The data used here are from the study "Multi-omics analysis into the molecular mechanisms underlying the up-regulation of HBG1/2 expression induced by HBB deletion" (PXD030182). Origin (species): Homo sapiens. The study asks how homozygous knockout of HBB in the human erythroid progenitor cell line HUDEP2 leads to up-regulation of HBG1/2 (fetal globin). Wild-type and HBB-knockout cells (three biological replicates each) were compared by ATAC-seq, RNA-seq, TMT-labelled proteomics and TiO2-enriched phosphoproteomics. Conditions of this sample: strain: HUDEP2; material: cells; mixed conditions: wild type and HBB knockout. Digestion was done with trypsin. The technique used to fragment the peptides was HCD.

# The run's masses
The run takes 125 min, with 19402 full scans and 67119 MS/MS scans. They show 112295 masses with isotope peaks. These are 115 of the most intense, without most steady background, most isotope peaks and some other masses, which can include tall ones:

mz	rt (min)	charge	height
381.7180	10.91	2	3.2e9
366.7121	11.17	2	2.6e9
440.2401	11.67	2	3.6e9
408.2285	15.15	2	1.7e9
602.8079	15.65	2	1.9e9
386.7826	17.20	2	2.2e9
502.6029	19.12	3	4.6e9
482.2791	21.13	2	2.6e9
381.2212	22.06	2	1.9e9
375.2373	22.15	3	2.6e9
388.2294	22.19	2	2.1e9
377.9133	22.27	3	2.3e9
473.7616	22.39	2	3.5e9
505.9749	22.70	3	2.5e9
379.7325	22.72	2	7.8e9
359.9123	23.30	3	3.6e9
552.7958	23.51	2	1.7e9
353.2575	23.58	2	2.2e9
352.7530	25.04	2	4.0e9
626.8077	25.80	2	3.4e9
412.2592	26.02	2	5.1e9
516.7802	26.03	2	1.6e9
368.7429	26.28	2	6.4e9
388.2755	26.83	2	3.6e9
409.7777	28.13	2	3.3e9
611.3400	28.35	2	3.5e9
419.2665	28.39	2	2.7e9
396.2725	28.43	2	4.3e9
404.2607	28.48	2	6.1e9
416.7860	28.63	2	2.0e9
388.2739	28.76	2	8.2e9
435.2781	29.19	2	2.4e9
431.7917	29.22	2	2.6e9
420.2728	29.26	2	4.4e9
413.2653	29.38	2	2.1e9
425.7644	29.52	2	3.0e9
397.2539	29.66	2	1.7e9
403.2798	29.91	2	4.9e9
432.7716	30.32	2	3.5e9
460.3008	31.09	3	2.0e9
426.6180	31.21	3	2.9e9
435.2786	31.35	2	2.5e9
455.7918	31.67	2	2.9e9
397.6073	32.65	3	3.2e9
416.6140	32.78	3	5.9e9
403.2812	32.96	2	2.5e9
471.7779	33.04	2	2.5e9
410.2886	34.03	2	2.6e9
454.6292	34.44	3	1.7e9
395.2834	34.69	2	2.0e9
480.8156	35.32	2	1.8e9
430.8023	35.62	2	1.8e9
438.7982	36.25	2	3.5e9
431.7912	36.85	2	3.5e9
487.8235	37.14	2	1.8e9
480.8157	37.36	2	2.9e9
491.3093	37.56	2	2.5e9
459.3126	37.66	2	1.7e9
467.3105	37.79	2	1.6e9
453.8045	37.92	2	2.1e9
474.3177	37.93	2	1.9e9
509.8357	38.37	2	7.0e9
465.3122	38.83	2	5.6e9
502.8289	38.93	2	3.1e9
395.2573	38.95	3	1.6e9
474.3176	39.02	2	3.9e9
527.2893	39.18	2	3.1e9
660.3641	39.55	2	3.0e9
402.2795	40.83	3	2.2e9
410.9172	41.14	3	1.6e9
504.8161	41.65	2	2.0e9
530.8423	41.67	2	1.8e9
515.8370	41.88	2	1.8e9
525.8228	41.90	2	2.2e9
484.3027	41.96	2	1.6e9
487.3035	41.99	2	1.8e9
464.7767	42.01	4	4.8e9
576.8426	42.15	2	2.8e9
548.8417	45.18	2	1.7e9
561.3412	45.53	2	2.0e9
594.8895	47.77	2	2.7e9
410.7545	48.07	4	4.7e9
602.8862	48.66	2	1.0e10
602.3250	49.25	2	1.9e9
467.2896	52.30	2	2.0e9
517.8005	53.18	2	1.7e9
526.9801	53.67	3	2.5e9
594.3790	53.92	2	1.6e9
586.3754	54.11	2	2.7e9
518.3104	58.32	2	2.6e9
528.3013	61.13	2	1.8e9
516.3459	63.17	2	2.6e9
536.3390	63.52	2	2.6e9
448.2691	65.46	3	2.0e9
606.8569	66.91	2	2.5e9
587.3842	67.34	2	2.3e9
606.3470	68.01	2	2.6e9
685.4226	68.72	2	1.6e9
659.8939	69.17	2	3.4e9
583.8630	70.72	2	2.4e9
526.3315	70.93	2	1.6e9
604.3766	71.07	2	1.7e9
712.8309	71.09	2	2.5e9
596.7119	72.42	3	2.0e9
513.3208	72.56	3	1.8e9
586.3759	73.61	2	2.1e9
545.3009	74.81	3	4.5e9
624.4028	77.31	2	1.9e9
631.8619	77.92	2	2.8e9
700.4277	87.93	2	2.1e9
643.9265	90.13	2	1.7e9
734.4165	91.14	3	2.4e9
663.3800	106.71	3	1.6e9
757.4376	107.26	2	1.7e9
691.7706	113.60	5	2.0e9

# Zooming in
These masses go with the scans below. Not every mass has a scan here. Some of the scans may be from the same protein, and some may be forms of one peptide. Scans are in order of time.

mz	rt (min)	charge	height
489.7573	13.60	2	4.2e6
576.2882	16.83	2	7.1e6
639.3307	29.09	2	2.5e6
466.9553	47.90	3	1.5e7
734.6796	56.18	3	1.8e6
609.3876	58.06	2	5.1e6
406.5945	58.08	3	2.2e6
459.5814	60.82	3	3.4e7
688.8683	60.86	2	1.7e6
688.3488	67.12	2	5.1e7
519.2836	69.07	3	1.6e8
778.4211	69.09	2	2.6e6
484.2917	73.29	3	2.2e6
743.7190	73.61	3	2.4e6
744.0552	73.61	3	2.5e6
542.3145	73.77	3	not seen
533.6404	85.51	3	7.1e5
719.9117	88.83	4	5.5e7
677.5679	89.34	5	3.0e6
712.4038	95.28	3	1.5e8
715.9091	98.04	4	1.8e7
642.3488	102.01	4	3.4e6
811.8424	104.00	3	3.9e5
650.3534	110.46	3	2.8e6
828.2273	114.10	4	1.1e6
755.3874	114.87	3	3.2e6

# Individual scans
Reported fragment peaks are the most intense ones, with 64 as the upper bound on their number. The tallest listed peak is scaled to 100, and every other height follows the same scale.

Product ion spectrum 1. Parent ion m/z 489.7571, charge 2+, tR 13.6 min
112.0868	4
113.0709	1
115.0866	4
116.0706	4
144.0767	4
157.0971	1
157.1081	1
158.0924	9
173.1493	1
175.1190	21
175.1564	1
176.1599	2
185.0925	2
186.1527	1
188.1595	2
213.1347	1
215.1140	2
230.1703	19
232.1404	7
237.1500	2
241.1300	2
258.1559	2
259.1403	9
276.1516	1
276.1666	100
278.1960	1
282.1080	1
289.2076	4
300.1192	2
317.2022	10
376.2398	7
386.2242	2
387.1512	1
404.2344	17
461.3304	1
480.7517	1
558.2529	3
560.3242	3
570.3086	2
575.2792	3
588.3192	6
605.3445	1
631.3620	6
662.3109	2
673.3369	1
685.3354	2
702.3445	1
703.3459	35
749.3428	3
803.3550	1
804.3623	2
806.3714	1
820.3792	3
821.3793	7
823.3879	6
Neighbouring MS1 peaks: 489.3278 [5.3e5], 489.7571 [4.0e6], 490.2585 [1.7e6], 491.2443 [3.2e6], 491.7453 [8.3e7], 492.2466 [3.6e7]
Top candidate: (+229.16)-SSPSDTR (95%)
Source protein: PHD finger protein 6 (PHF6, Q8IWS0)
Peak labels: Imm-R-NH3 at 112.0868, internal SP-CO at 157.0971, y1-H2O at 157.1081, y1-NH3 at 158.0924, y1 at 175.1190, internal SP at 185.0925, cleaved tag at 230.1703, y2-H2O at 258.1559, y2-NH3 at 259.1403, y2 at 276.1666, internal PSD-H2O at 282.1080, a1 at 289.2076, internal PSD at 300.1192, b1 at 317.2022, a2 at 376.2398, b2-H2O at 386.2242, internal SPSD at 387.1512, b2 at 404.2344, parent-H2O²⁺ at 480.7517, y5-NH3 at 558.2529, a4 at 560.3242, b4-H2O at 570.3086, y5 at 575.2792, b4 at 588.3192, y6 at 662.3109, b5-H2O at 685.3354, b5 at 703.3459

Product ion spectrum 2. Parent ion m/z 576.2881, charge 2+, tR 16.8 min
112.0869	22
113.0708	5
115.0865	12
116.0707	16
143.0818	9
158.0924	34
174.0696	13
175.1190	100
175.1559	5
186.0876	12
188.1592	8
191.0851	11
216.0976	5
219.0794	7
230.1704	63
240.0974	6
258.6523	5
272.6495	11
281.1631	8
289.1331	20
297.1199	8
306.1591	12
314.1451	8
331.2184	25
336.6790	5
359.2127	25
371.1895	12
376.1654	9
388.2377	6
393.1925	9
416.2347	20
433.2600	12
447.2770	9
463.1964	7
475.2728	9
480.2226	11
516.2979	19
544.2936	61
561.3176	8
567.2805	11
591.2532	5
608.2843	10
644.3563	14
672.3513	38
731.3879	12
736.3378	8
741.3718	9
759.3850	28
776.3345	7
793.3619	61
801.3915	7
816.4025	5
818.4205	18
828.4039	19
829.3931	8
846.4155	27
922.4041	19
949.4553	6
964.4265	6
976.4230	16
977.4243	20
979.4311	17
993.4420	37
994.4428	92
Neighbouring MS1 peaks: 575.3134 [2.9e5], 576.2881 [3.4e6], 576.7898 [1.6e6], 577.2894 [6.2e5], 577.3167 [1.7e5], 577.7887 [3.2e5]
Top candidate: (+229.16)-EGQQSSMR (99%)
Source protein: Aryl hydrocarbon receptor nuclear translocator (ARNT, P27540) (or a close relative)
Peak labels: Imm-R-NH3 at 112.0869, y1-NH3 at 158.0924, y1 at 175.1190, internal GQ at 186.0876, internal SM-CO at 191.0851, internal QS at 216.0976, internal SM at 219.0794, cleaved tag at 230.1704, y2-NH3 at 289.1331, y2 at 306.1591, internal GQQ at 314.1451, a1 at 331.2184, b1 at 359.2127, y3-NH3 at 376.1654, a2 at 388.2377, y3 at 393.1925, b2 at 416.2347, y4-NH3 at 463.1964, y4 at 480.2226, a3 at 516.2979, b3 at 544.2936, parent-H2O²⁺ at 567.2805, y5-NH3 at 591.2532, y5 at 608.2843, a4 at 644.3563, b4 at 672.3513, a5 at 731.3879, y6 at 736.3378, b5-H2O at 741.3718, b5 at 759.3850, y7-NH3 at 776.3345, y7 at 793.3619, a6 at 818.4205, b6-H2O at 828.4039, b6-NH3 at 829.3931, b6 at 846.4155

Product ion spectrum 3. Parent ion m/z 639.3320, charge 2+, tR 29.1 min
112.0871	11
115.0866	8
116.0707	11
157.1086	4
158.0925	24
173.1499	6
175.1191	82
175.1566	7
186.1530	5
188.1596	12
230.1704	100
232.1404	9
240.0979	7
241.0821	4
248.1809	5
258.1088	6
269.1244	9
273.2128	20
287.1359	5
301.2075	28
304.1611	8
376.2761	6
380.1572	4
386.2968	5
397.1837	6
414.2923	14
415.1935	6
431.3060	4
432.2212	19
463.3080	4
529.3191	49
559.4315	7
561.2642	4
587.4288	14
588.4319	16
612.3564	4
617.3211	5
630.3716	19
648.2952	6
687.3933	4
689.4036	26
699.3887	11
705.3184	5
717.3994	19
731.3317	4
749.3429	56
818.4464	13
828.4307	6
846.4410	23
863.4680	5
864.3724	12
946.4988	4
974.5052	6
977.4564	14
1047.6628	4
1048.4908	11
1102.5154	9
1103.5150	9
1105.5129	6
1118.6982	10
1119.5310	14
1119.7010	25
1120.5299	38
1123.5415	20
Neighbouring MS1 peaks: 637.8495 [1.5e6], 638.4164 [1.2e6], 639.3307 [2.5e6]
Top candidate: (+229.16)-ALDTSEQER (99%)
Source protein: E3 ubiquitin-protein ligase RFWD3 (RFWD3, Q6PCD5)
Peak labels: Imm-R-NH3 at 112.0871, y1-H2O at 157.1086, y1-NH3 at 158.0925, y1 at 175.1191, cleaved tag at 230.1704, internal EQ-H2O at 240.0979, internal EQ at 258.1088, a1 at 273.2128, y2-NH3 at 287.1359, b1 at 301.2075, y2 at 304.1611, a2 at 386.2968, b2 at 414.2923, y3-NH3 at 415.1935, y3 at 432.2212, b3 at 529.3191, y4 at 561.2642, b4-H2O at 612.3564, b4 at 630.3716, y5 at 648.2952, a5 at 689.4036, b5-H2O at 699.3887, b5 at 717.3994, y6-H2O at 731.3317, y6 at 749.3429, a6 at 818.4464, b6-H2O at 828.4307, b6 at 846.4410, y7 at 864.3724, b7 at 974.5052, y8 at 977.4564

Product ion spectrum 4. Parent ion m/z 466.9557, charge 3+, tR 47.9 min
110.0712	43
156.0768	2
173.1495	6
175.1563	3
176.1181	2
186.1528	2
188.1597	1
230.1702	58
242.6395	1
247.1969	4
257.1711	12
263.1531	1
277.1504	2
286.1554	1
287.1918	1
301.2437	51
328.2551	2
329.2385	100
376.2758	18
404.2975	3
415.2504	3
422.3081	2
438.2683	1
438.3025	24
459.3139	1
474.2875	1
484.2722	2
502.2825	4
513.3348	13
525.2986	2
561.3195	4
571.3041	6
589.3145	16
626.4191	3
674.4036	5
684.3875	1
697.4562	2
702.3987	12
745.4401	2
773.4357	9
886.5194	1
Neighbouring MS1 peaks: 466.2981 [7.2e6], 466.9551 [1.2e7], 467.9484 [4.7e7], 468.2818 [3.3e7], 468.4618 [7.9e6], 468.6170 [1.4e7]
Top candidate: (+229.16)-GQSSLALHK(+229.16) (99%)
Source protein: Ras-related protein Ral-B (RALB, P11234)
Peak labels: Imm-H at 110.0712, cleaved tag at 230.1702, y2²⁺ at 257.1711, b1 at 287.1918, y1 at 376.2758, b2 at 415.2504, a3 at 474.2875, b3-H2O at 484.2722, b3 at 502.2825, y2 at 513.3348, a4 at 561.3195, b4-H2O at 571.3041, b4 at 589.3145, y3 at 626.4191, a5 at 674.4036, b5-H2O at 684.3875, y4 at 697.4562, b5 at 702.3987, a6 at 745.4401, b6 at 773.4357, b7 at 886.5194

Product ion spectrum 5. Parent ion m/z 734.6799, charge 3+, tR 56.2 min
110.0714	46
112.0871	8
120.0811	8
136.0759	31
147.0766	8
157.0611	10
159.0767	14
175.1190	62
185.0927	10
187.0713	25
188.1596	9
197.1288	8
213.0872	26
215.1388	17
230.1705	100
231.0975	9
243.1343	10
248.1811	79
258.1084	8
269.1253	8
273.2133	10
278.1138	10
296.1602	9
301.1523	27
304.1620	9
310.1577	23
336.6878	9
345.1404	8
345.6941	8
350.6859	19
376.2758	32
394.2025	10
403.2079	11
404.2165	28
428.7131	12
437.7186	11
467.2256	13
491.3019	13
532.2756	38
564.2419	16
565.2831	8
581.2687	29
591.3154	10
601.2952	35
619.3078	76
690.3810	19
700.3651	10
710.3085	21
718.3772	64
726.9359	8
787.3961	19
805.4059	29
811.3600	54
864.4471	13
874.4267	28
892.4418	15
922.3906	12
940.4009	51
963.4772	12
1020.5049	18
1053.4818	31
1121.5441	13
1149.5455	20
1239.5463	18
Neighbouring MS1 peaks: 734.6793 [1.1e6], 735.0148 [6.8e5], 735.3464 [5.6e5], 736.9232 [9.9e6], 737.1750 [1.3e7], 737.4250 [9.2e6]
Top candidate: [+229.1629]-C[+71.0371]QSVSSAGELETENYER (90%)
Source protein: Trimethylguanosine synthase (TGS1, Q96RS0)
Peak labels: Imm-R-NH3 at 112.0871, Imm-Y at 136.0759, internal SA at 159.0767, y1 at 175.1190, internal GE at 187.0713, internal ET-H2O at 213.0872, internal EL-CO at 215.1388, cleaved tag at 230.1705, internal ET at 231.0975, internal EL at 243.1343, internal AGE at 258.1084, internal NY at 278.1138, y2 at 304.1620, internal TEN at 345.1404, b1 at 404.2165, y3 at 467.2256, b2 at 532.2756, y4-NH3 at 564.2419, y4 at 581.2687, a3 at 591.3154, b3-H2O at 601.2952, b3 at 619.3078, a4 at 690.3810, b4-H2O at 700.3651, y5 at 710.3085, b4 at 718.3772, b5-H2O at 787.3961, b5 at 805.4059, y6 at 811.3600, a6 at 864.4471, b6-H2O at 874.4267, b6 at 892.4418, y7-H2O at 922.3906, y7 at 940.4009, b7 at 963.4772, b8 at 1020.5049, y8 at 1053.4818, a9 at 1121.5441, b9 at 1149.5455, y10 at 1239.5463

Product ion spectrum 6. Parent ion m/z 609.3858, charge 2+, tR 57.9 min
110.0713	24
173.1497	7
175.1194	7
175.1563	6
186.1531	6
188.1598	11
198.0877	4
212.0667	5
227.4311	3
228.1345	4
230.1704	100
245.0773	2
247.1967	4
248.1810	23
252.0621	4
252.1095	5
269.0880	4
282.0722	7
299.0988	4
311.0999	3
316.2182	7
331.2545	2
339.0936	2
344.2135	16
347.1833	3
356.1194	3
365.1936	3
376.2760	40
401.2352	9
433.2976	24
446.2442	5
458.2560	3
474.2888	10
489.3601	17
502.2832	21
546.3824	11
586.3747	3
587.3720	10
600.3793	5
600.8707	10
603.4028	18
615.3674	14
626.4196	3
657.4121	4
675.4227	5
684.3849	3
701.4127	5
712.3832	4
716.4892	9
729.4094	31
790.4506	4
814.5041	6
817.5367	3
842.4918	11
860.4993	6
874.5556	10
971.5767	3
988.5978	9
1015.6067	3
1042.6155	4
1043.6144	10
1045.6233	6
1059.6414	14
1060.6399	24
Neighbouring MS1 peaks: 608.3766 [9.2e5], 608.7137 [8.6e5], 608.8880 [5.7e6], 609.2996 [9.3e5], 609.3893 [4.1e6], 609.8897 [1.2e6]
Top candidate: (+229.16)-NGTLNIK(+229.16) (99%)
Source protein: RNA cytidine acetyltransferase (NAT10, Q9H0A0)
Peak labels: cleaved tag at 230.1704, a1 at 316.2182, b1 at 344.2135, y1 at 376.2760, b2 at 401.2352, a3 at 474.2888, y2 at 489.3601, b3 at 502.2832, y3-NH3 at 586.3747, a4 at 587.3720, parent-H2O²⁺ at 600.3793, parent-NH3²⁺ at 600.8707, y3 at 603.4028, b4 at 615.3674, a5 at 701.4127, b5-NH3 at 712.3832, y4 at 716.4892, b5 at 729.4094, a6 at 814.5041, y5 at 817.5367, b6 at 842.4918, y6 at 874.5556

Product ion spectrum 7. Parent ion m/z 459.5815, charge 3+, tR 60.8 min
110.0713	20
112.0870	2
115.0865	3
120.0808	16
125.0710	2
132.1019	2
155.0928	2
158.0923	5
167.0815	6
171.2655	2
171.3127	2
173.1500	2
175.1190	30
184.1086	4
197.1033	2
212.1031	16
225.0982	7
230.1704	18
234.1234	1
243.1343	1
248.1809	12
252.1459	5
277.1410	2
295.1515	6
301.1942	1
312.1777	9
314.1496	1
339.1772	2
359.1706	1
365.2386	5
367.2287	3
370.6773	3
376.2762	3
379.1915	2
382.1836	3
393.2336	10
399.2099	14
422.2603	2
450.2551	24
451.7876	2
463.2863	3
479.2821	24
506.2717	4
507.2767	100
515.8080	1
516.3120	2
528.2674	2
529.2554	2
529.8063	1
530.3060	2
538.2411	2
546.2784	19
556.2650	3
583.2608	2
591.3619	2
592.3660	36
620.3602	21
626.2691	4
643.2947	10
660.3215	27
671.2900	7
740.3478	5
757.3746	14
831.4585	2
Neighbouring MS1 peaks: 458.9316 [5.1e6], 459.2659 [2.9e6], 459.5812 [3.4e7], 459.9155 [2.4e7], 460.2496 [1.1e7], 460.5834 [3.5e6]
Top candidate: (+229.16)-YGGIPNFSHR (99%)
Source protein: Trimethylguanosine synthase (TGS1, Q96RS0)
Peak labels: Imm-H at 110.0713, Imm-R-NH3 at 112.0870, Imm-F at 120.0808, y1-NH3 at 158.0923, y1 at 175.1190, internal PN-CO at 184.1086, internal SH-CO at 197.1033, internal PN at 212.1031, internal SH at 225.0982, cleaved tag at 230.1704, y2-NH3 at 295.1515, y2 at 312.1777, internal PNF at 359.1706, a1 at 365.2386, y6-NH3²⁺ at 370.6773, y6²⁺ at 379.1915, y3-NH3 at 382.1836, b1 at 393.2336, y3 at 399.2099, a2 at 422.2603, b2 at 450.2551, a3 at 479.2821, b3 at 507.2767, y4-H2O at 528.2674, y4-NH3 at 529.2554, y4 at 546.2784, internal PNFSH at 583.2608, a4 at 592.3660, b4 at 620.3602, y5-NH3 at 643.2947, y5 at 660.3215, y6-NH3 at 740.3478, y6 at 757.3746, b6 at 831.4585

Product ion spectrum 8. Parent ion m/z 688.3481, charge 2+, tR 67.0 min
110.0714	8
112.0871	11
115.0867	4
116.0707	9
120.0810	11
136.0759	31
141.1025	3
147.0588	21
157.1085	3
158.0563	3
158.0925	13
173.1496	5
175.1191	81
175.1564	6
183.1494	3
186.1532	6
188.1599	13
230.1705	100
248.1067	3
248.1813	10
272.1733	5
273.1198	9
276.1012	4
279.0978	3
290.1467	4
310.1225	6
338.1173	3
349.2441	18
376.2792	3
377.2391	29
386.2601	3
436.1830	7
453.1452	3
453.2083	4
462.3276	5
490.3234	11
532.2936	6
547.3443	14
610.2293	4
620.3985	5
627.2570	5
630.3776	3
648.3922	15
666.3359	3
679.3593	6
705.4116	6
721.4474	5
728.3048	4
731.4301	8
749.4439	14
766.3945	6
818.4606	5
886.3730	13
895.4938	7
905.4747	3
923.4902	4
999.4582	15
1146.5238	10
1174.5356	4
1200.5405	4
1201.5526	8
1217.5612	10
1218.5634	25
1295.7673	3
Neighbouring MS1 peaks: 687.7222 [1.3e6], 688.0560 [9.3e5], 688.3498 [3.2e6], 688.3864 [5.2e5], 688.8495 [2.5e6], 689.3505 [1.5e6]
Top candidate: [+229.1629]-FLGTTC[+71.0371]YDR (90%)
Source protein: U4/U6 small nuclear ribonucleoprotein Prp4 (PRPF4, O43172)
Peak labels: Imm-R-NH3 at 112.0871, Imm-F at 120.0810, Imm-Y at 136.0759, y1-H2O at 157.1085, y1-NH3 at 158.0925, y1 at 175.1191, cleaved tag at 230.1705, internal TC[+71.0371]-CO at 248.1067, y2-NH3 at 273.1198, internal TC[+71.0371] at 276.1012, internal YD at 279.0978, y2 at 290.1467, internal C[+71.0371]Y-CO at 310.1225, internal C[+71.0371]Y at 338.1173, a1 at 349.2441, b1 at 377.2391, y3-NH3 at 436.1830, internal C[+71.0371]YD at 453.1452, y3 at 453.2083, a2 at 462.3276, b2 at 490.3234, b3 at 547.3443, y4-NH3 at 610.2293, a4 at 620.3985, y4 at 627.2570, b4-H2O at 630.3776, b4 at 648.3922, a5 at 721.4474, y5 at 728.3048, b5-H2O at 731.4301, b5 at 749.4439, y7 at 886.3730, a6 at 895.4938, b6-H2O at 905.4747, b6 at 923.4902, y8 at 999.4582

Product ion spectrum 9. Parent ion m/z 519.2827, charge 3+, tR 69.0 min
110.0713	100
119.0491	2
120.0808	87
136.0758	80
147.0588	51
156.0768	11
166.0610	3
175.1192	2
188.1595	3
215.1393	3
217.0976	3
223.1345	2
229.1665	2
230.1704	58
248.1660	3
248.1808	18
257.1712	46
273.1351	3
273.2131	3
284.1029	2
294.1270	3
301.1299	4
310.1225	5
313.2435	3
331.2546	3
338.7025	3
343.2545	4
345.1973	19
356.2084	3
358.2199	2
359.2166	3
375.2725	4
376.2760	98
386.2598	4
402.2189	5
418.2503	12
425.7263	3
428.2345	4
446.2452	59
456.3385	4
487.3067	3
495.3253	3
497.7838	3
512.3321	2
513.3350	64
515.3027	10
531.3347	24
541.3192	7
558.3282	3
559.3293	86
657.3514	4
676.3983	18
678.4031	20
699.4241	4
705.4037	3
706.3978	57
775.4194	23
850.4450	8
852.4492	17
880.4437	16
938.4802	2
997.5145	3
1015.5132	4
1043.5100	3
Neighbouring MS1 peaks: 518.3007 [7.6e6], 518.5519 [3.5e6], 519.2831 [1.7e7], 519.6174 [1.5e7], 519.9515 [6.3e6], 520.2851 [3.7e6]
Top candidate: [+229.1629]-DTLFC[+71.0371]YHK[+229.1629] (90%)
Source protein: RNA cytidine acetyltransferase (NAT10, Q9H0A0)
Peak labels: Imm-H at 110.0713, Imm-F at 120.0808, Imm-Y at 136.0758, internal TL at 215.1393, cleaved tag at 230.1704, y2²⁺ at 257.1712, internal YH-CO at 273.1351, internal YH at 301.1299, y3²⁺ at 338.7025, b1 at 345.1973, y1 at 376.2760, a2 at 418.2503, y4²⁺ at 425.7263, b2-H2O at 428.2345, b2 at 446.2452, y2-H2O at 495.3253, y2 at 513.3350, a3 at 531.3347, b3-H2O at 541.3192, b3 at 559.3293, y3 at 676.3983, a4 at 678.4031, b4 at 706.3978, y4 at 850.4450, a5 at 852.4492, b5 at 880.4437, y5 at 997.5145, a6 at 1015.5132, b6 at 1043.5100

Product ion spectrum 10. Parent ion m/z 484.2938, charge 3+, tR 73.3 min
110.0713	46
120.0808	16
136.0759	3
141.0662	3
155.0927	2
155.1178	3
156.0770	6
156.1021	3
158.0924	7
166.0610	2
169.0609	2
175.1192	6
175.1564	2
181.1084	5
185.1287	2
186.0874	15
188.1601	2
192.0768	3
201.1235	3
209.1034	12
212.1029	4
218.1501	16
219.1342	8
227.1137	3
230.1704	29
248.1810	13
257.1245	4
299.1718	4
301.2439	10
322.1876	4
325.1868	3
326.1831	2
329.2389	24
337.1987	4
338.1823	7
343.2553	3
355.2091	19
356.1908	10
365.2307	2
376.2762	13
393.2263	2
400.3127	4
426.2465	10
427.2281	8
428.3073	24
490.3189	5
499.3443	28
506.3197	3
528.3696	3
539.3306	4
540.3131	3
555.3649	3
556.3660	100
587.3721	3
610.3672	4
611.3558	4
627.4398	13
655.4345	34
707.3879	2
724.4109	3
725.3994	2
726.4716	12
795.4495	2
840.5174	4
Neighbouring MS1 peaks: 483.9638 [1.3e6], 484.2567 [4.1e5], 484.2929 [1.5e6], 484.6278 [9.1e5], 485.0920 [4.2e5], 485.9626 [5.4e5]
Top candidate: (+229.16)-LLQAADSFK(+229.16) (80%)
Source protein: Mitochondrial tRNA-specific 2-thiouridylase 1 (TRMU, O75648), if the peptide is right
Peak labels: Imm-F at 120.0808, cleaved tag at 230.1704, b1 at 343.2553, y1 at 376.2762, y2-NH3 at 506.3197, a4 at 627.4398, b4 at 655.4345, y4-H2O at 707.3879, y4 at 725.3994, b5 at 726.4716

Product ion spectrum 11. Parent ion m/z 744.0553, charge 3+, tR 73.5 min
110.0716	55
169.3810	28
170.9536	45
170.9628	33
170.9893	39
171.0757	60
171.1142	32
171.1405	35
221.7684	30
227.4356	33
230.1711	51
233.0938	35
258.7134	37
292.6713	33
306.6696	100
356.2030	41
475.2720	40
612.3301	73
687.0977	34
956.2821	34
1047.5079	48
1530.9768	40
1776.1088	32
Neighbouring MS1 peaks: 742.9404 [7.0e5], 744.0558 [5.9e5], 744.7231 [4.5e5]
Top candidate: [+229.1629]-GTSHVFPINPYGGQPC[+71.0371]VR selected as M+1 (60%)
Source protein: BCAS3 microtubule associated cell migration factor (BCAS3, Q9H6U6), if the peptide is right
Peak labels: Imm-H at 110.0716, cleaved tag at 230.1711, b4²⁺ at 306.6696, b5²⁺ at 356.2030, b3 at 475.2720, b4 at 612.3301, y9 at 1047.5079

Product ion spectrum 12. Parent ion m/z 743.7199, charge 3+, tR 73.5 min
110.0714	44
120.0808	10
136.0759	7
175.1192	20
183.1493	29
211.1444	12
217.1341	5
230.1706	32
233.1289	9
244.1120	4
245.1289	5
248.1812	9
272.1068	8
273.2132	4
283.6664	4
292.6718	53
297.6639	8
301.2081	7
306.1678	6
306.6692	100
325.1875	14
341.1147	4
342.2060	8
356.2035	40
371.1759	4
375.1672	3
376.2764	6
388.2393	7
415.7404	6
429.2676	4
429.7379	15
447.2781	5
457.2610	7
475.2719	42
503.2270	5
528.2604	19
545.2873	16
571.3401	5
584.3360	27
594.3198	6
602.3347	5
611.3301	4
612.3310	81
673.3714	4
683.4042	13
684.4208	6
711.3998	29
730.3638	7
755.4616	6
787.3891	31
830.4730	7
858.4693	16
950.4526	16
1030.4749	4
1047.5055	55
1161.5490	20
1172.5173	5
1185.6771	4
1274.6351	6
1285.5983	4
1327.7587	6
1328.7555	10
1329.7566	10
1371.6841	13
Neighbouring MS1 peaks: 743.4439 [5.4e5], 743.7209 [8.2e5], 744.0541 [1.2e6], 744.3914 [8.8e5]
Top candidate: [+229.1629]-GTSHVFPINPYGGQPC[+71.0371]VR (90%)
Source protein: BCAS3 microtubule associated cell migration factor (BCAS3, Q9H6U6)
Peak labels: Imm-H at 110.0714, Imm-F at 120.0808, Imm-Y at 136.0759, y1 at 175.1192, internal PI-CO at 183.1493, internal PI at 211.1444, internal FP-CO at 217.1341, cleaved tag at 230.1706, internal PC[+71.0371]-CO at 244.1120, internal FP at 245.1289, internal PC[+71.0371] at 272.1068, b4-H2O²⁺ at 297.6639, b4²⁺ at 306.6692, internal PIN at 325.1875, b5²⁺ at 356.2035, internal PC[+71.0371]V at 371.1759, internal NPY at 375.1672, b2 at 388.2393, b6²⁺ at 429.7379, a3 at 447.2781, b3-H2O at 457.2610, b3 at 475.2719, internal PYGGQ at 503.2270, y4-NH3 at 528.2604, y4 at 545.2873, a4 at 584.3360, b4-H2O at 594.3198, b4 at 612.3310, a5 at 683.4042, b5 at 711.3998, y6 at 730.3638, y7 at 787.3891, a6 at 830.4730, b6 at 858.4693, y8 at 950.4526, y9-NH3 at 1030.4749, y9 at 1047.5055, y10 at 1161.5490, y11 at 1274.6351, y12 at 1371.6841

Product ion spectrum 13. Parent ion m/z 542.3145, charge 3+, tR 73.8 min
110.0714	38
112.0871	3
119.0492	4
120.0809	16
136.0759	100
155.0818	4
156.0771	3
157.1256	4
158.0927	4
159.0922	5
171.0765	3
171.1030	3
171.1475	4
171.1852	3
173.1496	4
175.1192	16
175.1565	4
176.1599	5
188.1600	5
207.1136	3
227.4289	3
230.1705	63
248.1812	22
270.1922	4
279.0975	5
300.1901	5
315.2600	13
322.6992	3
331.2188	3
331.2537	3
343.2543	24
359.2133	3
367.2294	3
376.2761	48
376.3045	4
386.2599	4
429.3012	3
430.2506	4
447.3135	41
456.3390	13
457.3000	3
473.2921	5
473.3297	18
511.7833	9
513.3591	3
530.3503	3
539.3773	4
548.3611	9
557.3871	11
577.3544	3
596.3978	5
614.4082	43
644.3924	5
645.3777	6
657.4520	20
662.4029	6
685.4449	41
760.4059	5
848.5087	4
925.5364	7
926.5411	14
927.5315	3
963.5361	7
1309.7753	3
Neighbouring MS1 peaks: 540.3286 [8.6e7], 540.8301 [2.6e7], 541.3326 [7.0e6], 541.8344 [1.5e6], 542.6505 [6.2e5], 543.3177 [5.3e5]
Top candidate: (+229.16)-LLTGAYDNTAK(+229.16) (99%)
Source protein: U4/U6 small nuclear ribonucleoprotein Prp4 (PRPF4, O43172)
Peak labels: Imm-Y at 136.0759, cleaved tag at 230.1705, internal YD at 279.0975, a1 at 315.2600, y4-H2O²⁺ at 322.6992, b1 at 343.2543, y1 at 376.2761, y2-H2O at 429.3012, y2 at 447.3135, b2 at 456.3390, y3-H2O at 530.3503, b3-H2O at 539.3773, y3 at 548.3611, b3 at 557.3871, b4-H2O at 596.3978, b4 at 614.4082, y4-H2O at 644.3924, y4-NH3 at 645.3777, a5 at 657.4520, y4 at 662.4029, b5 at 685.4449, y5-NH3 at 760.4059, b6 at 848.5087, b7 at 963.5361

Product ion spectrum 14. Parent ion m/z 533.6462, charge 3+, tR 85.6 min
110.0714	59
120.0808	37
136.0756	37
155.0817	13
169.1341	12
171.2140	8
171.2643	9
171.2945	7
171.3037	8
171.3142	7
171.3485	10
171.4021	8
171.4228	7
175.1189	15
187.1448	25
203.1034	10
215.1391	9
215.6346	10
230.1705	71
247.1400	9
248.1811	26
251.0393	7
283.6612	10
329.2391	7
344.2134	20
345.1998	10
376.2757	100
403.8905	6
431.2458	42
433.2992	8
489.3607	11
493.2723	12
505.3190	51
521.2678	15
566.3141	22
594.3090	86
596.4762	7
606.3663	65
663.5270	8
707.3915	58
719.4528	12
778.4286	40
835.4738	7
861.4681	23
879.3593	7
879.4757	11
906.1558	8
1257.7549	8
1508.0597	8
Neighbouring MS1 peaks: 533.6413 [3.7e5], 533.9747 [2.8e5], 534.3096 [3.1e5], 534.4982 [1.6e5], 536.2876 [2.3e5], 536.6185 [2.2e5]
Top candidate: (+229.16)-NSYLATLTEK(+229.16) selected as M+1 (99%)
Source protein: E3 ubiquitin-protein ligase RFWD3 (RFWD3, Q6PCD5)
Peak labels: Imm-Y at 136.0756, internal TL-CO at 187.1448, internal TL at 215.1391, cleaved tag at 230.1705, b1 at 344.2134, y1 at 376.2757, b2 at 431.2458, y2 at 505.3190, a3 at 566.3141, b3 at 594.3090, y3 at 606.3663, b4 at 707.3915, y4 at 719.4528, b5 at 778.4286, b6-H2O at 861.4681, b6 at 879.4757

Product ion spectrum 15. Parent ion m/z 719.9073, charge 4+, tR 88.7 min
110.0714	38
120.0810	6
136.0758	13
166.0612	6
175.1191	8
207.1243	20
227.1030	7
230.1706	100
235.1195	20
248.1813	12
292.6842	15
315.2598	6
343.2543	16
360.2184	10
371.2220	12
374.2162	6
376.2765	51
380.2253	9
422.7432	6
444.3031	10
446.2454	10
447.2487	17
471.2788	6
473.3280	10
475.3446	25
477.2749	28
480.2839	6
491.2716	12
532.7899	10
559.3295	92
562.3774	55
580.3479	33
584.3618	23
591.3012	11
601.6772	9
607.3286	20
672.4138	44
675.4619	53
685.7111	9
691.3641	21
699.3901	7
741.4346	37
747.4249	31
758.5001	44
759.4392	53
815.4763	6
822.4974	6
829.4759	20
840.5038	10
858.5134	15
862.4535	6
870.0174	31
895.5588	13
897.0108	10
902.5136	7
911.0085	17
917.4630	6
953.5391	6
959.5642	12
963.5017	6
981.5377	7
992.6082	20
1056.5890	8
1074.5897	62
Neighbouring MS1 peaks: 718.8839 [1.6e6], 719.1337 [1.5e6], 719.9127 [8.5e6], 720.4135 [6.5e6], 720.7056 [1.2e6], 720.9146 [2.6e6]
Top candidate: (+229.16)-LTDISVTDPEK(+229.16)YPHM(+15.99)LSVK(+229.16) (99%)
Source protein: U6 snRNA-associated Sm-like protein LSm2 (LSM2, Q9Y333)
Peak labels: Imm-H at 110.0714, Imm-Y at 136.0758, internal PH-CO at 207.1243, internal PE at 227.1030, cleaved tag at 230.1706, internal PH at 235.1195, a1 at 315.2598, b1 at 343.2543, y1 at 376.2765, b2 at 444.3031, y6-H2O²⁺ at 471.2788, y2 at 475.3446, y6²⁺ at 480.2839, b3 at 559.3295, y3 at 562.3774, internal PEK(+229.16) at 584.3618, y11³⁺ at 601.6772, b4 at 672.4138, y4 at 675.4619, b14³⁺ at 685.7111, internal DPEK(+229.16) at 699.3901, b5-H2O at 741.4346, internal PEK(+229.16)Y at 747.4249, y5-CH4SO at 758.5001, b5 at 759.4392, y5 at 822.4974, b11²⁺ at 829.4759, b6-H2O at 840.5038, b6 at 858.5134, y6-CH4SO at 895.5588, b12²⁺ at 911.0085, b7 at 959.5642, internal PEK(+229.16)YPH at 981.5377, y7-CH4SO at 992.6082, b8 at 1074.5897

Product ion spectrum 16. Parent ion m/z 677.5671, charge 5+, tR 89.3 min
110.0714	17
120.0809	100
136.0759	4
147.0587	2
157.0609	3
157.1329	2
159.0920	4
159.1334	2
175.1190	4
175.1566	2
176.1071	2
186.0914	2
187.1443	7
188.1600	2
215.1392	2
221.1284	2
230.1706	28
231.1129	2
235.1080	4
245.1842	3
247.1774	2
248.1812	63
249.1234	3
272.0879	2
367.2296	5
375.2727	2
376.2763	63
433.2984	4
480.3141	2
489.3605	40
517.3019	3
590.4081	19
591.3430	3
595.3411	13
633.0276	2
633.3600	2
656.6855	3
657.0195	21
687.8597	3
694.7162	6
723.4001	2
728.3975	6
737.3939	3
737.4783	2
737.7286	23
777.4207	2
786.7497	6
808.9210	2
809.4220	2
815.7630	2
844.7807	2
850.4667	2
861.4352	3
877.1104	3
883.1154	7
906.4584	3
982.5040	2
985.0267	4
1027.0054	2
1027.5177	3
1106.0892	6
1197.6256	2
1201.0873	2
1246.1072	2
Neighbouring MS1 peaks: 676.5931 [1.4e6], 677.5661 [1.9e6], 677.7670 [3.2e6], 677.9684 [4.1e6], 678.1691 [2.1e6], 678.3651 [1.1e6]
Top candidate: no peptide assigned

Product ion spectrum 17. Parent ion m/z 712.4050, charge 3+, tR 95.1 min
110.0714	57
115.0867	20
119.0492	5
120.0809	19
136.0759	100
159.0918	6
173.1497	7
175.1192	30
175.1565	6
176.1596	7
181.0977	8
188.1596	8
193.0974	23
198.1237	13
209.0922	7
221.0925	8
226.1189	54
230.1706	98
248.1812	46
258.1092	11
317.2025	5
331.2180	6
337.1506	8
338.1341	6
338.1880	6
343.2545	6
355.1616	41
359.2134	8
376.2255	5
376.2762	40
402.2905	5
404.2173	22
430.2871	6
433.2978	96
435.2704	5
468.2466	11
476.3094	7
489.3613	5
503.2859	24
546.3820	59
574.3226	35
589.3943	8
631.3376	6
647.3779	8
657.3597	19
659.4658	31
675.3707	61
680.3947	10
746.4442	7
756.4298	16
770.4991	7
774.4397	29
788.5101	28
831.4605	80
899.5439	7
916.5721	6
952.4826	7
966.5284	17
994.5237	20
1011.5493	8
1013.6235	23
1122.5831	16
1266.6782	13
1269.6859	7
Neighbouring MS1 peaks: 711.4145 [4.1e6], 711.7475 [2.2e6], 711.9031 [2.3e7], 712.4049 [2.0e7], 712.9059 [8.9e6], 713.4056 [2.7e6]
Top candidate: [+229.1629]-C[+71.0371]VATVGYQPQELLGK[+229.1629] (90%)
Source protein: Aryl hydrocarbon receptor nuclear translocator (ARNT, P27540)
Peak labels: Imm-Y at 136.0759, internal GY-CO at 193.0974, internal QP-CO at 198.1237, internal GY at 221.0925, internal QP at 226.1189, cleaved tag at 230.1706, internal QE at 258.1092, internal PQE-H2O at 337.1506, internal PQE at 355.1616, a1 at 376.2255, y1 at 376.2762, b1 at 404.2173, y2 at 433.2978, internal PQEL at 468.2466, b2 at 503.2859, y3 at 546.3820, b3 at 574.3226, a4 at 647.3779, b4-H2O at 657.3597, y4 at 659.4658, b4 at 675.3707, a5 at 746.4442, b5-H2O at 756.4298, y5-H2O at 770.4991, b5 at 774.4397, y5 at 788.5101, b6 at 831.4605, y6-NH3 at 899.5439, y6 at 916.5721, a7 at 966.5284, b7 at 994.5237, y7 at 1013.6235, b8 at 1122.5831

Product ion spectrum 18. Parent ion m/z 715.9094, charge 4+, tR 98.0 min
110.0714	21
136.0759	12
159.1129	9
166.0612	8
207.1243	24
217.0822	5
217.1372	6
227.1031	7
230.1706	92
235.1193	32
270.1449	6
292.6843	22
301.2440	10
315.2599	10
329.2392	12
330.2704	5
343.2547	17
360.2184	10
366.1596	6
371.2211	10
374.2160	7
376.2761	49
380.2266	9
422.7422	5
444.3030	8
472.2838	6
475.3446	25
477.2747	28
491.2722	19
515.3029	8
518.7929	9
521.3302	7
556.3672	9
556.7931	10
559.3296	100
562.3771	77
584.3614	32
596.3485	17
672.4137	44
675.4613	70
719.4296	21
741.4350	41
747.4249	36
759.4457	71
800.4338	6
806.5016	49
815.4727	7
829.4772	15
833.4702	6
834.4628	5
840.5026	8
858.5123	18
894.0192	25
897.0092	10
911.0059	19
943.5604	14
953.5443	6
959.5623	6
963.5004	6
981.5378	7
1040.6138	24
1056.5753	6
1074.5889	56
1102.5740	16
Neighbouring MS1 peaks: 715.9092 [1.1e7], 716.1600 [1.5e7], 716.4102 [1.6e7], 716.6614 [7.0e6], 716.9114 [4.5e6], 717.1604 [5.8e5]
Against scan 15, the neutral mass is about 15.99 Da lighter. Recurring here: that scan's b7, b8, b11²⁺, b12²⁺, y1, y2, y3 and y4. Shifted by that mass, divided by the ion's charge: scan 15's y5 to 806.5016, y6²⁺ to 472.2838, y11³⁺ to 596.3485.
Top candidate: (+229.16)-LTDISVTDPEK(+229.16)YPHMLSVK(+229.16) (99%)
Source protein: U6 snRNA-associated Sm-like protein LSm2 (LSM2, Q9Y333)
Peak labels: Imm-H at 110.0714, Imm-Y at 136.0759, internal PH-CO at 207.1243, internal TD at 217.0822, internal PE at 227.1031, cleaved tag at 230.1706, internal PH at 235.1193, a1 at 315.2599, b1 at 343.2547, internal PHM at 366.1596, y1 at 376.2761, b2 at 444.3030, y6²⁺ at 472.2838, y2 at 475.3446, internal K(+229.16)Y at 521.3302, b3 at 559.3296, y3 at 562.3771, internal PEK(+229.16) at 584.3614, y11³⁺ at 596.3485, b4 at 672.4137, y4 at 675.4613, b5-H2O at 741.4350, internal PEK(+229.16)Y at 747.4249, b5 at 759.4457, y5 at 806.5016, b11²⁺ at 829.4772, b6-H2O at 840.5026, b6 at 858.5123, y11²⁺ at 894.0192, b12²⁺ at 911.0059, y6 at 943.5604, b7 at 959.5623, internal PEK(+229.16)YPH at 981.5378, y7 at 1040.6138, b8-H2O at 1056.5753, b8 at 1074.5889

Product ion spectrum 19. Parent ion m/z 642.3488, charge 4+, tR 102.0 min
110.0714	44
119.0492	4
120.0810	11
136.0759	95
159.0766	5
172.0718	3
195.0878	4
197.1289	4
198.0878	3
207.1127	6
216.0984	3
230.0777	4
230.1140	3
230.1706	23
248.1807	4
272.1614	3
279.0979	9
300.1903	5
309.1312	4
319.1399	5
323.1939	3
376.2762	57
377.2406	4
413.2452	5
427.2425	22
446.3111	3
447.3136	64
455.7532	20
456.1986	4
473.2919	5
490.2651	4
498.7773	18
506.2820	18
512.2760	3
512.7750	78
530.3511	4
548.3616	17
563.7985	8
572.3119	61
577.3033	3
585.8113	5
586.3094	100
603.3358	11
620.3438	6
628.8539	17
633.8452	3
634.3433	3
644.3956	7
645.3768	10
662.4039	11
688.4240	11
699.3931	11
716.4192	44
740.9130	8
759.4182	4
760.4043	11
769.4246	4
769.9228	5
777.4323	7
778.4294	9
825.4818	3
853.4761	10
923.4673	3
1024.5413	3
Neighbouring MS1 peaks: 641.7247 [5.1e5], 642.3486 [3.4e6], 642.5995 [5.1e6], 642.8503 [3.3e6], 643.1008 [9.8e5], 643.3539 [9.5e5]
Relative to scan 13, this peptide measures about 941.44 Da heavier. The peaks in common include that scan's y1, y2, y3 and y4.
Top candidate: (+229.16)-FEPIHGNFLLTGAYDNTAK(+229.16) (99%)
Source protein: U4/U6 small nuclear ribonucleoprotein Prp4 (PRPF4, O43172)
Peak labels: Imm-H at 110.0714, Imm-F at 120.0810, Imm-Y at 136.0759, internal TG at 159.0766, internal GN at 172.0718, internal HG at 195.0878, internal NT-H2O at 198.0878, internal NT at 216.0984, internal DN at 230.0777, internal TGA at 230.1140, cleaved tag at 230.1706, internal LTG at 272.1614, internal YD at 279.0979, internal HGN at 309.1312, internal GNF at 319.1399, y4-NH3²⁺ at 323.1939, y1 at 376.2762, b1 at 377.2406, b5²⁺ at 427.2425, y2 at 447.3136, b6²⁺ at 455.7532, internal HGNF at 456.1986, b2 at 506.2820, b7²⁺ at 512.7750, y3-H2O at 530.3511, y3 at 548.3616, b8-H2O²⁺ at 577.3033, b8²⁺ at 586.3094, b3 at 603.3358, b9-H2O²⁺ at 633.8452, b9-NH3²⁺ at 634.3433, y4-H2O at 644.3956, y4-NH3 at 645.3768, y4 at 662.4039, a4 at 688.4240, b10²⁺ at 699.3931, b4 at 716.4192, b11-H2O²⁺ at 740.9130, y5-H2O at 759.4182, y5-NH3 at 760.4043, b12-H2O²⁺ at 769.4246, b12-H2O²⁺ isotope at 769.9228, y5 at 777.4323, b12²⁺ at 778.4294, a5 at 825.4818, b5 at 853.4761, y6-NH3 at 923.4673, b7 at 1024.5413

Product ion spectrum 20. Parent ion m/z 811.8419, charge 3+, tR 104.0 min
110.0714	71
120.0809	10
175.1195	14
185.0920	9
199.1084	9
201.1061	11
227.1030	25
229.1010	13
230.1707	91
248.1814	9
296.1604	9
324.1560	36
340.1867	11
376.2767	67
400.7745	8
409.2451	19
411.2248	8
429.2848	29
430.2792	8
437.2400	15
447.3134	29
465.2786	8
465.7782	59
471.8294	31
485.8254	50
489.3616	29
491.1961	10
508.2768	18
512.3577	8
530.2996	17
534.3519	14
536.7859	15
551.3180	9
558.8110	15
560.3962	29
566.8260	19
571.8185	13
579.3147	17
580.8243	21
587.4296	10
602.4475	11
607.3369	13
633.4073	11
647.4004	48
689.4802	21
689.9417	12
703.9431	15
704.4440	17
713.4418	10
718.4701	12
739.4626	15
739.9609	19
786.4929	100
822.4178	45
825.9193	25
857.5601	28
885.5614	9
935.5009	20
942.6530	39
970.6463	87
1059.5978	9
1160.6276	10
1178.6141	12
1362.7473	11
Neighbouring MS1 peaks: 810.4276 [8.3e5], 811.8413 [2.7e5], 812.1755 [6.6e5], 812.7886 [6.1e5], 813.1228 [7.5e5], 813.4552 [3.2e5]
Top candidate: (+229.16)-K(+229.16)VNGLPPEIAAVPELAK(+229.16) (99%)
Source protein: Trimethylguanosine synthase (TGS1, Q96RS0)
Peak labels: cleaved tag at 230.1707, internal PPE at 324.1560, internal PEI at 340.1867, y1 at 376.2767, b3²⁺ at 400.7745, internal PEIA at 411.2248, b4²⁺ at 429.2848, internal LPPE at 437.2400, y2 at 447.3134, b5²⁺ at 485.8254, internal PPEIA at 508.2768, b6²⁺ at 534.3519, y3 at 560.3962, internal PPEIAA at 579.3147, b1 at 587.4296, b8²⁺ at 647.4004, b9²⁺ at 703.9431, b9²⁺ isotope at 704.4440, b10²⁺ at 739.4626, b10²⁺ isotope at 739.9609, y5 at 786.4929, b4 at 857.5601, y6 at 885.5614, a5 at 942.6530, b5 at 970.6463
Another precursor seems to contribute: (+229.16)-LYSNDIHAIANTYGIEAALR/3 at m/z 812.10, with y1 at 175.1195, y4 at 430.2792, b5 at 822.4178, b6 at 935.5009, y11 at 1178.6141, y13 at 1362.7473

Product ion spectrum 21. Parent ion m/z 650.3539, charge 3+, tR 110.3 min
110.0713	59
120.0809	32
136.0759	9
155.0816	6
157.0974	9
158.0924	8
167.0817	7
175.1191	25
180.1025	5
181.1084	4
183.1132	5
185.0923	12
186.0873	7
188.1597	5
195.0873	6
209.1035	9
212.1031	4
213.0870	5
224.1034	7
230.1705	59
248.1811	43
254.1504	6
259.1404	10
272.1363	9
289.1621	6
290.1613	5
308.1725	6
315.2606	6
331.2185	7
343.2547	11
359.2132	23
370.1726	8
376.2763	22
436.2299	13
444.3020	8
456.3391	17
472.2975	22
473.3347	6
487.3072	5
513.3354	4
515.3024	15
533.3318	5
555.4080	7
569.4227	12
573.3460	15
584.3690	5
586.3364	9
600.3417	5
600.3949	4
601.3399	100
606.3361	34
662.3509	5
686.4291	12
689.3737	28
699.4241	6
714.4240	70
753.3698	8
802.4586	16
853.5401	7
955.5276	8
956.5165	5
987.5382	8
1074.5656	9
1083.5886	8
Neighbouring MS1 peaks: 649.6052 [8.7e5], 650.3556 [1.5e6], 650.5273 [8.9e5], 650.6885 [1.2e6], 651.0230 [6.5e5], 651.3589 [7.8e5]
Top candidate: (+229.16)-EIELPSGQLM(+15.99)GLFNR (99%)
Source protein: RNA cytidine acetyltransferase (NAT10, Q9H0A0)
Peak labels: Imm-F at 120.0809, internal PS-CO at 157.0974, y1-NH3 at 158.0924, internal PS-H2O at 167.0817, y1 at 175.1191, internal PS at 185.0923, internal GQ at 186.0873, cleaved tag at 230.1705, y2-NH3 at 272.1363, y2 at 289.1621, a1 at 331.2185, b1 at 359.2132, internal PSGQ at 370.1726, y3 at 436.2299, a2 at 444.3020, b2 at 472.2975, a3 at 573.3460, b3 at 601.3399, y5 at 606.3361, a4 at 686.4291, y6-CH4SO at 689.3737, b4 at 714.4240, y6 at 753.3698, y7-CH4SO at 802.4586, b7 at 955.5276, y9-CH4SO at 987.5382, y10-CH4SO at 1074.5656, b8 at 1083.5886

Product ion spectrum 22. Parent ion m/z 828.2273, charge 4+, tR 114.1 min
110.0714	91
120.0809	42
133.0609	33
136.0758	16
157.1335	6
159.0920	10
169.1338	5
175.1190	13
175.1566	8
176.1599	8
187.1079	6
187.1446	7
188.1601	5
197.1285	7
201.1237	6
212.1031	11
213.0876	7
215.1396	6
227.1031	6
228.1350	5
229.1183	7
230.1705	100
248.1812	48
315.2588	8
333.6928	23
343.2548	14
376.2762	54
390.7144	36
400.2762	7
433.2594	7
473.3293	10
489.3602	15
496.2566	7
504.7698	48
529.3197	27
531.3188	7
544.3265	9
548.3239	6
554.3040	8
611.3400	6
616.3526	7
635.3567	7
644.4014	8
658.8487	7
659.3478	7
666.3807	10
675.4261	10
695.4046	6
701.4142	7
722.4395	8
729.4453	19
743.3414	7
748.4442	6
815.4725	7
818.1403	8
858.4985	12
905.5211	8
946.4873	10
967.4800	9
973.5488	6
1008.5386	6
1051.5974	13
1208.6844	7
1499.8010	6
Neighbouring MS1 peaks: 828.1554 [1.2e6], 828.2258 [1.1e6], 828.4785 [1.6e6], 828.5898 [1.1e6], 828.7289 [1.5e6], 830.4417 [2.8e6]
Top candidate: (+229.16)-LGMIVDK(+229.16)IDADK(+229.16)DGFVTEGELK(+229.16) (99%)
Source protein: Isoform 2 of Calumenin (CALU, O43852-2) (or a close relative)
Peak labels: Imm-F at 120.0809, cleaved tag at 230.1705, a1 at 315.2588, b1 at 343.2548, y1 at 376.2762, b2 at 400.2762, y2 at 489.3602, b3 at 531.3188, b4 at 644.4014, y4 at 675.4261, b13³⁺ at 701.4142, b9²⁺ at 722.4395, b11²⁺ at 815.4725, y16³⁺ at 818.1403, b6 at 858.4985, y6 at 905.5211, y9 at 1208.6844

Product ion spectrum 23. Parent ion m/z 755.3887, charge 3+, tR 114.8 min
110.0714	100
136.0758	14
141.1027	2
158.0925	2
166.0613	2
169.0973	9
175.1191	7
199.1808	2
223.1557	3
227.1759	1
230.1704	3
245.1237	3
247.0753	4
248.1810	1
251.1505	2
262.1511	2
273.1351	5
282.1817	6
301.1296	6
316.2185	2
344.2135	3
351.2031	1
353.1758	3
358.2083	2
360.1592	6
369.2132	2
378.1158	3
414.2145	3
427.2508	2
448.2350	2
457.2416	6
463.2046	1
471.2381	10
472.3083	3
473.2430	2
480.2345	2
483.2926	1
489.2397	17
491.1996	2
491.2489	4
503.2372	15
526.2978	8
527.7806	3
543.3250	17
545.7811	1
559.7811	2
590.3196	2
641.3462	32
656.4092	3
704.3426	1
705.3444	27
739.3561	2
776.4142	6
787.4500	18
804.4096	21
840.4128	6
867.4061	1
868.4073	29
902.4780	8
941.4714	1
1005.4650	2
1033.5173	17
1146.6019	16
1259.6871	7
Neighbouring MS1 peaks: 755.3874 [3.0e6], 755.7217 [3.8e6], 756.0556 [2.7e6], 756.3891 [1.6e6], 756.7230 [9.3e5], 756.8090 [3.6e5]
Top candidate: (+229.16)-NM(+15.99)VDYHLIMDMIPAISR (99%)
Source protein: RNA cytidine acetyltransferase (NAT10, Q9H0A0)
Peak labels: Imm-H at 110.0714, Imm-Y at 136.0758, internal PA-CO at 141.1027, y1-NH3 at 158.0925, internal PA at 169.0973, y1 at 175.1191, internal LI-CO at 199.1808, internal HL-CO at 223.1557, internal LI at 227.1759, cleaved tag at 230.1704, y2-NH3 at 245.1237, internal MD at 247.0753, internal HL at 251.1505, y2 at 262.1511, internal YH-CO at 273.1351, internal IPA at 282.1817, internal YH at 301.1296, a1 at 316.2185, b1 at 344.2135, y3-NH3 at 358.2083, internal IMD at 360.1592, internal PAIS at 369.2132, internal MDM at 378.1158, internal YHL at 414.2145, b2-CH4SO at 427.2508, b2-H2O at 473.2430, internal IMDM at 491.1996, b2 at 491.2489, b6²⁺ at 503.2372, y5-NH3 at 526.2978, y5 at 543.3250, b7²⁺ at 559.7811, b3 at 590.3196, b4-CH4SO at 641.3462, y6 at 656.4092, b4 at 705.3444, b10²⁺ at 739.3561, y7 at 787.4500, b5-CH4SO at 804.4096, a5 at 840.4128, b5 at 868.4073, y8 at 902.4780, b6-CH4SO at 941.4714, b6 at 1005.4650, y9 at 1033.5173, y10 at 1146.6019, y11 at 1259.6871

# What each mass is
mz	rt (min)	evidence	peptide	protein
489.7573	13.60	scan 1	(+229.16)-SSPSDTR	PHF6
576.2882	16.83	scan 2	(+229.16)-EGQQSSMR	ARNT (or a close relative)
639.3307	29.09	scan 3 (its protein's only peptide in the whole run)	(+229.16)-ALDTSEQER	RFWD3 (rests on one peptide)
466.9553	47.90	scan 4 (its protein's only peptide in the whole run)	(+229.16)-GQSSLALHK(+229.16)	RALB (rests on one peptide)
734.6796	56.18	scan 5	[+229.1629]-C[+71.0371]QSVSSAGELETENYER	TGS1
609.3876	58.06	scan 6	(+229.16)-NGTLNIK(+229.16)	NAT10
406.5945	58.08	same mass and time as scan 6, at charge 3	(+229.16)-NGTLNIK(+229.16)	NAT10
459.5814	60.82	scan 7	(+229.16)-YGGIPNFSHR	TGS1
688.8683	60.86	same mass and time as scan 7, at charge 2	(+229.16)-YGGIPNFSHR	TGS1
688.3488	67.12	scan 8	[+229.1629]-FLGTTC[+71.0371]YDR	PRPF4
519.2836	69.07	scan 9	[+229.1629]-DTLFC[+71.0371]YHK[+229.1629]	NAT10
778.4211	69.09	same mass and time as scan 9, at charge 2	[+229.1629]-DTLFC[+71.0371]YHK[+229.1629]	NAT10
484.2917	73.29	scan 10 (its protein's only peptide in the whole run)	(+229.16)-LLQAADSFK(+229.16) (uncertain)	TRMU, if the peptide is right (rests on one peptide)
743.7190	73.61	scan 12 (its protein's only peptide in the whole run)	[+229.1629]-GTSHVFPINPYGGQPC[+71.0371]VR	BCAS3 (rests on one peptide)
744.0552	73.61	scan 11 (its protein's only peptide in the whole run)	[+229.1629]-GTSHVFPINPYGGQPC[+71.0371]VR selected as M+1 (uncertain)	BCAS3, if the peptide is right (rests on one peptide)
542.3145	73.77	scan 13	(+229.16)-LLTGAYDNTAK(+229.16)	PRPF4
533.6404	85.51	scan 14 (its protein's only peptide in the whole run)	(+229.16)-NSYLATLTEK(+229.16) selected as M+1	RFWD3 (rests on one peptide)
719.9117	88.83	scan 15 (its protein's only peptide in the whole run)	(+229.16)-LTDISVTDPEK(+229.16)YPHM(+15.99)LSVK(+229.16)	LSM2 (rests on one peptide)
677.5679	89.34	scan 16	no label	-
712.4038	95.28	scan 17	[+229.1629]-C[+71.0371]VATVGYQPQELLGK[+229.1629]	ARNT
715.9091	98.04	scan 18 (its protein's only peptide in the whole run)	(+229.16)-LTDISVTDPEK(+229.16)YPHMLSVK(+229.16)	LSM2 (rests on one peptide)
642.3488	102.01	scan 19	(+229.16)-FEPIHGNFLLTGAYDNTAK(+229.16)	PRPF4
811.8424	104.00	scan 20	(+229.16)-K(+229.16)VNGLPPEIAAVPELAK(+229.16)	TGS1
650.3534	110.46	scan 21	(+229.16)-EIELPSGQLM(+15.99)GLFNR	NAT10
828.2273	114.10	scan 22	(+229.16)-LGMIVDK(+229.16)IDADK(+229.16)DGFVTEGELK(+229.16)	CALU (or a close relative)
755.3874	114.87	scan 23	(+229.16)-NM(+15.99)VDYHLIMDMIPAISR	NAT10

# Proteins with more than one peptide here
- Scans 2 and 17: 2 peptides of Aryl hydrocarbon receptor nuclear translocator (ARNT, P27540). These scans cover residues 247-254 and 380-394 of its 789 residues. 1 of the peptides could also come from a close relative.
- Scans 3 and 14: 2 peptides of E3 ubiquitin-protein ligase RFWD3 (RFWD3, Q6PCD5). These scans cover residues 349-357 and 757-766 of its 774 residues.
- Scans 5, 7 and 20: 3 peptides of Trimethylguanosine synthase (TGS1, Q96RS0). These scans cover residues 457-466, 573-589 and 630-646 of its 853 residues.
- Scans 6, 9, 21 and 23: 4 peptides of RNA cytidine acetyltransferase (NAT10, Q9H0A0). These scans cover residues 82-88, 513-520, 831-847 and 883-897 of its 1025 residues.
- Scans 8, 13 and 19: 3 peptides of U4/U6 small nuclear ribonucleoprotein Prp4 (PRPF4, O43172). These scans cover residues 337-345 and 457-475 of its 522 residues.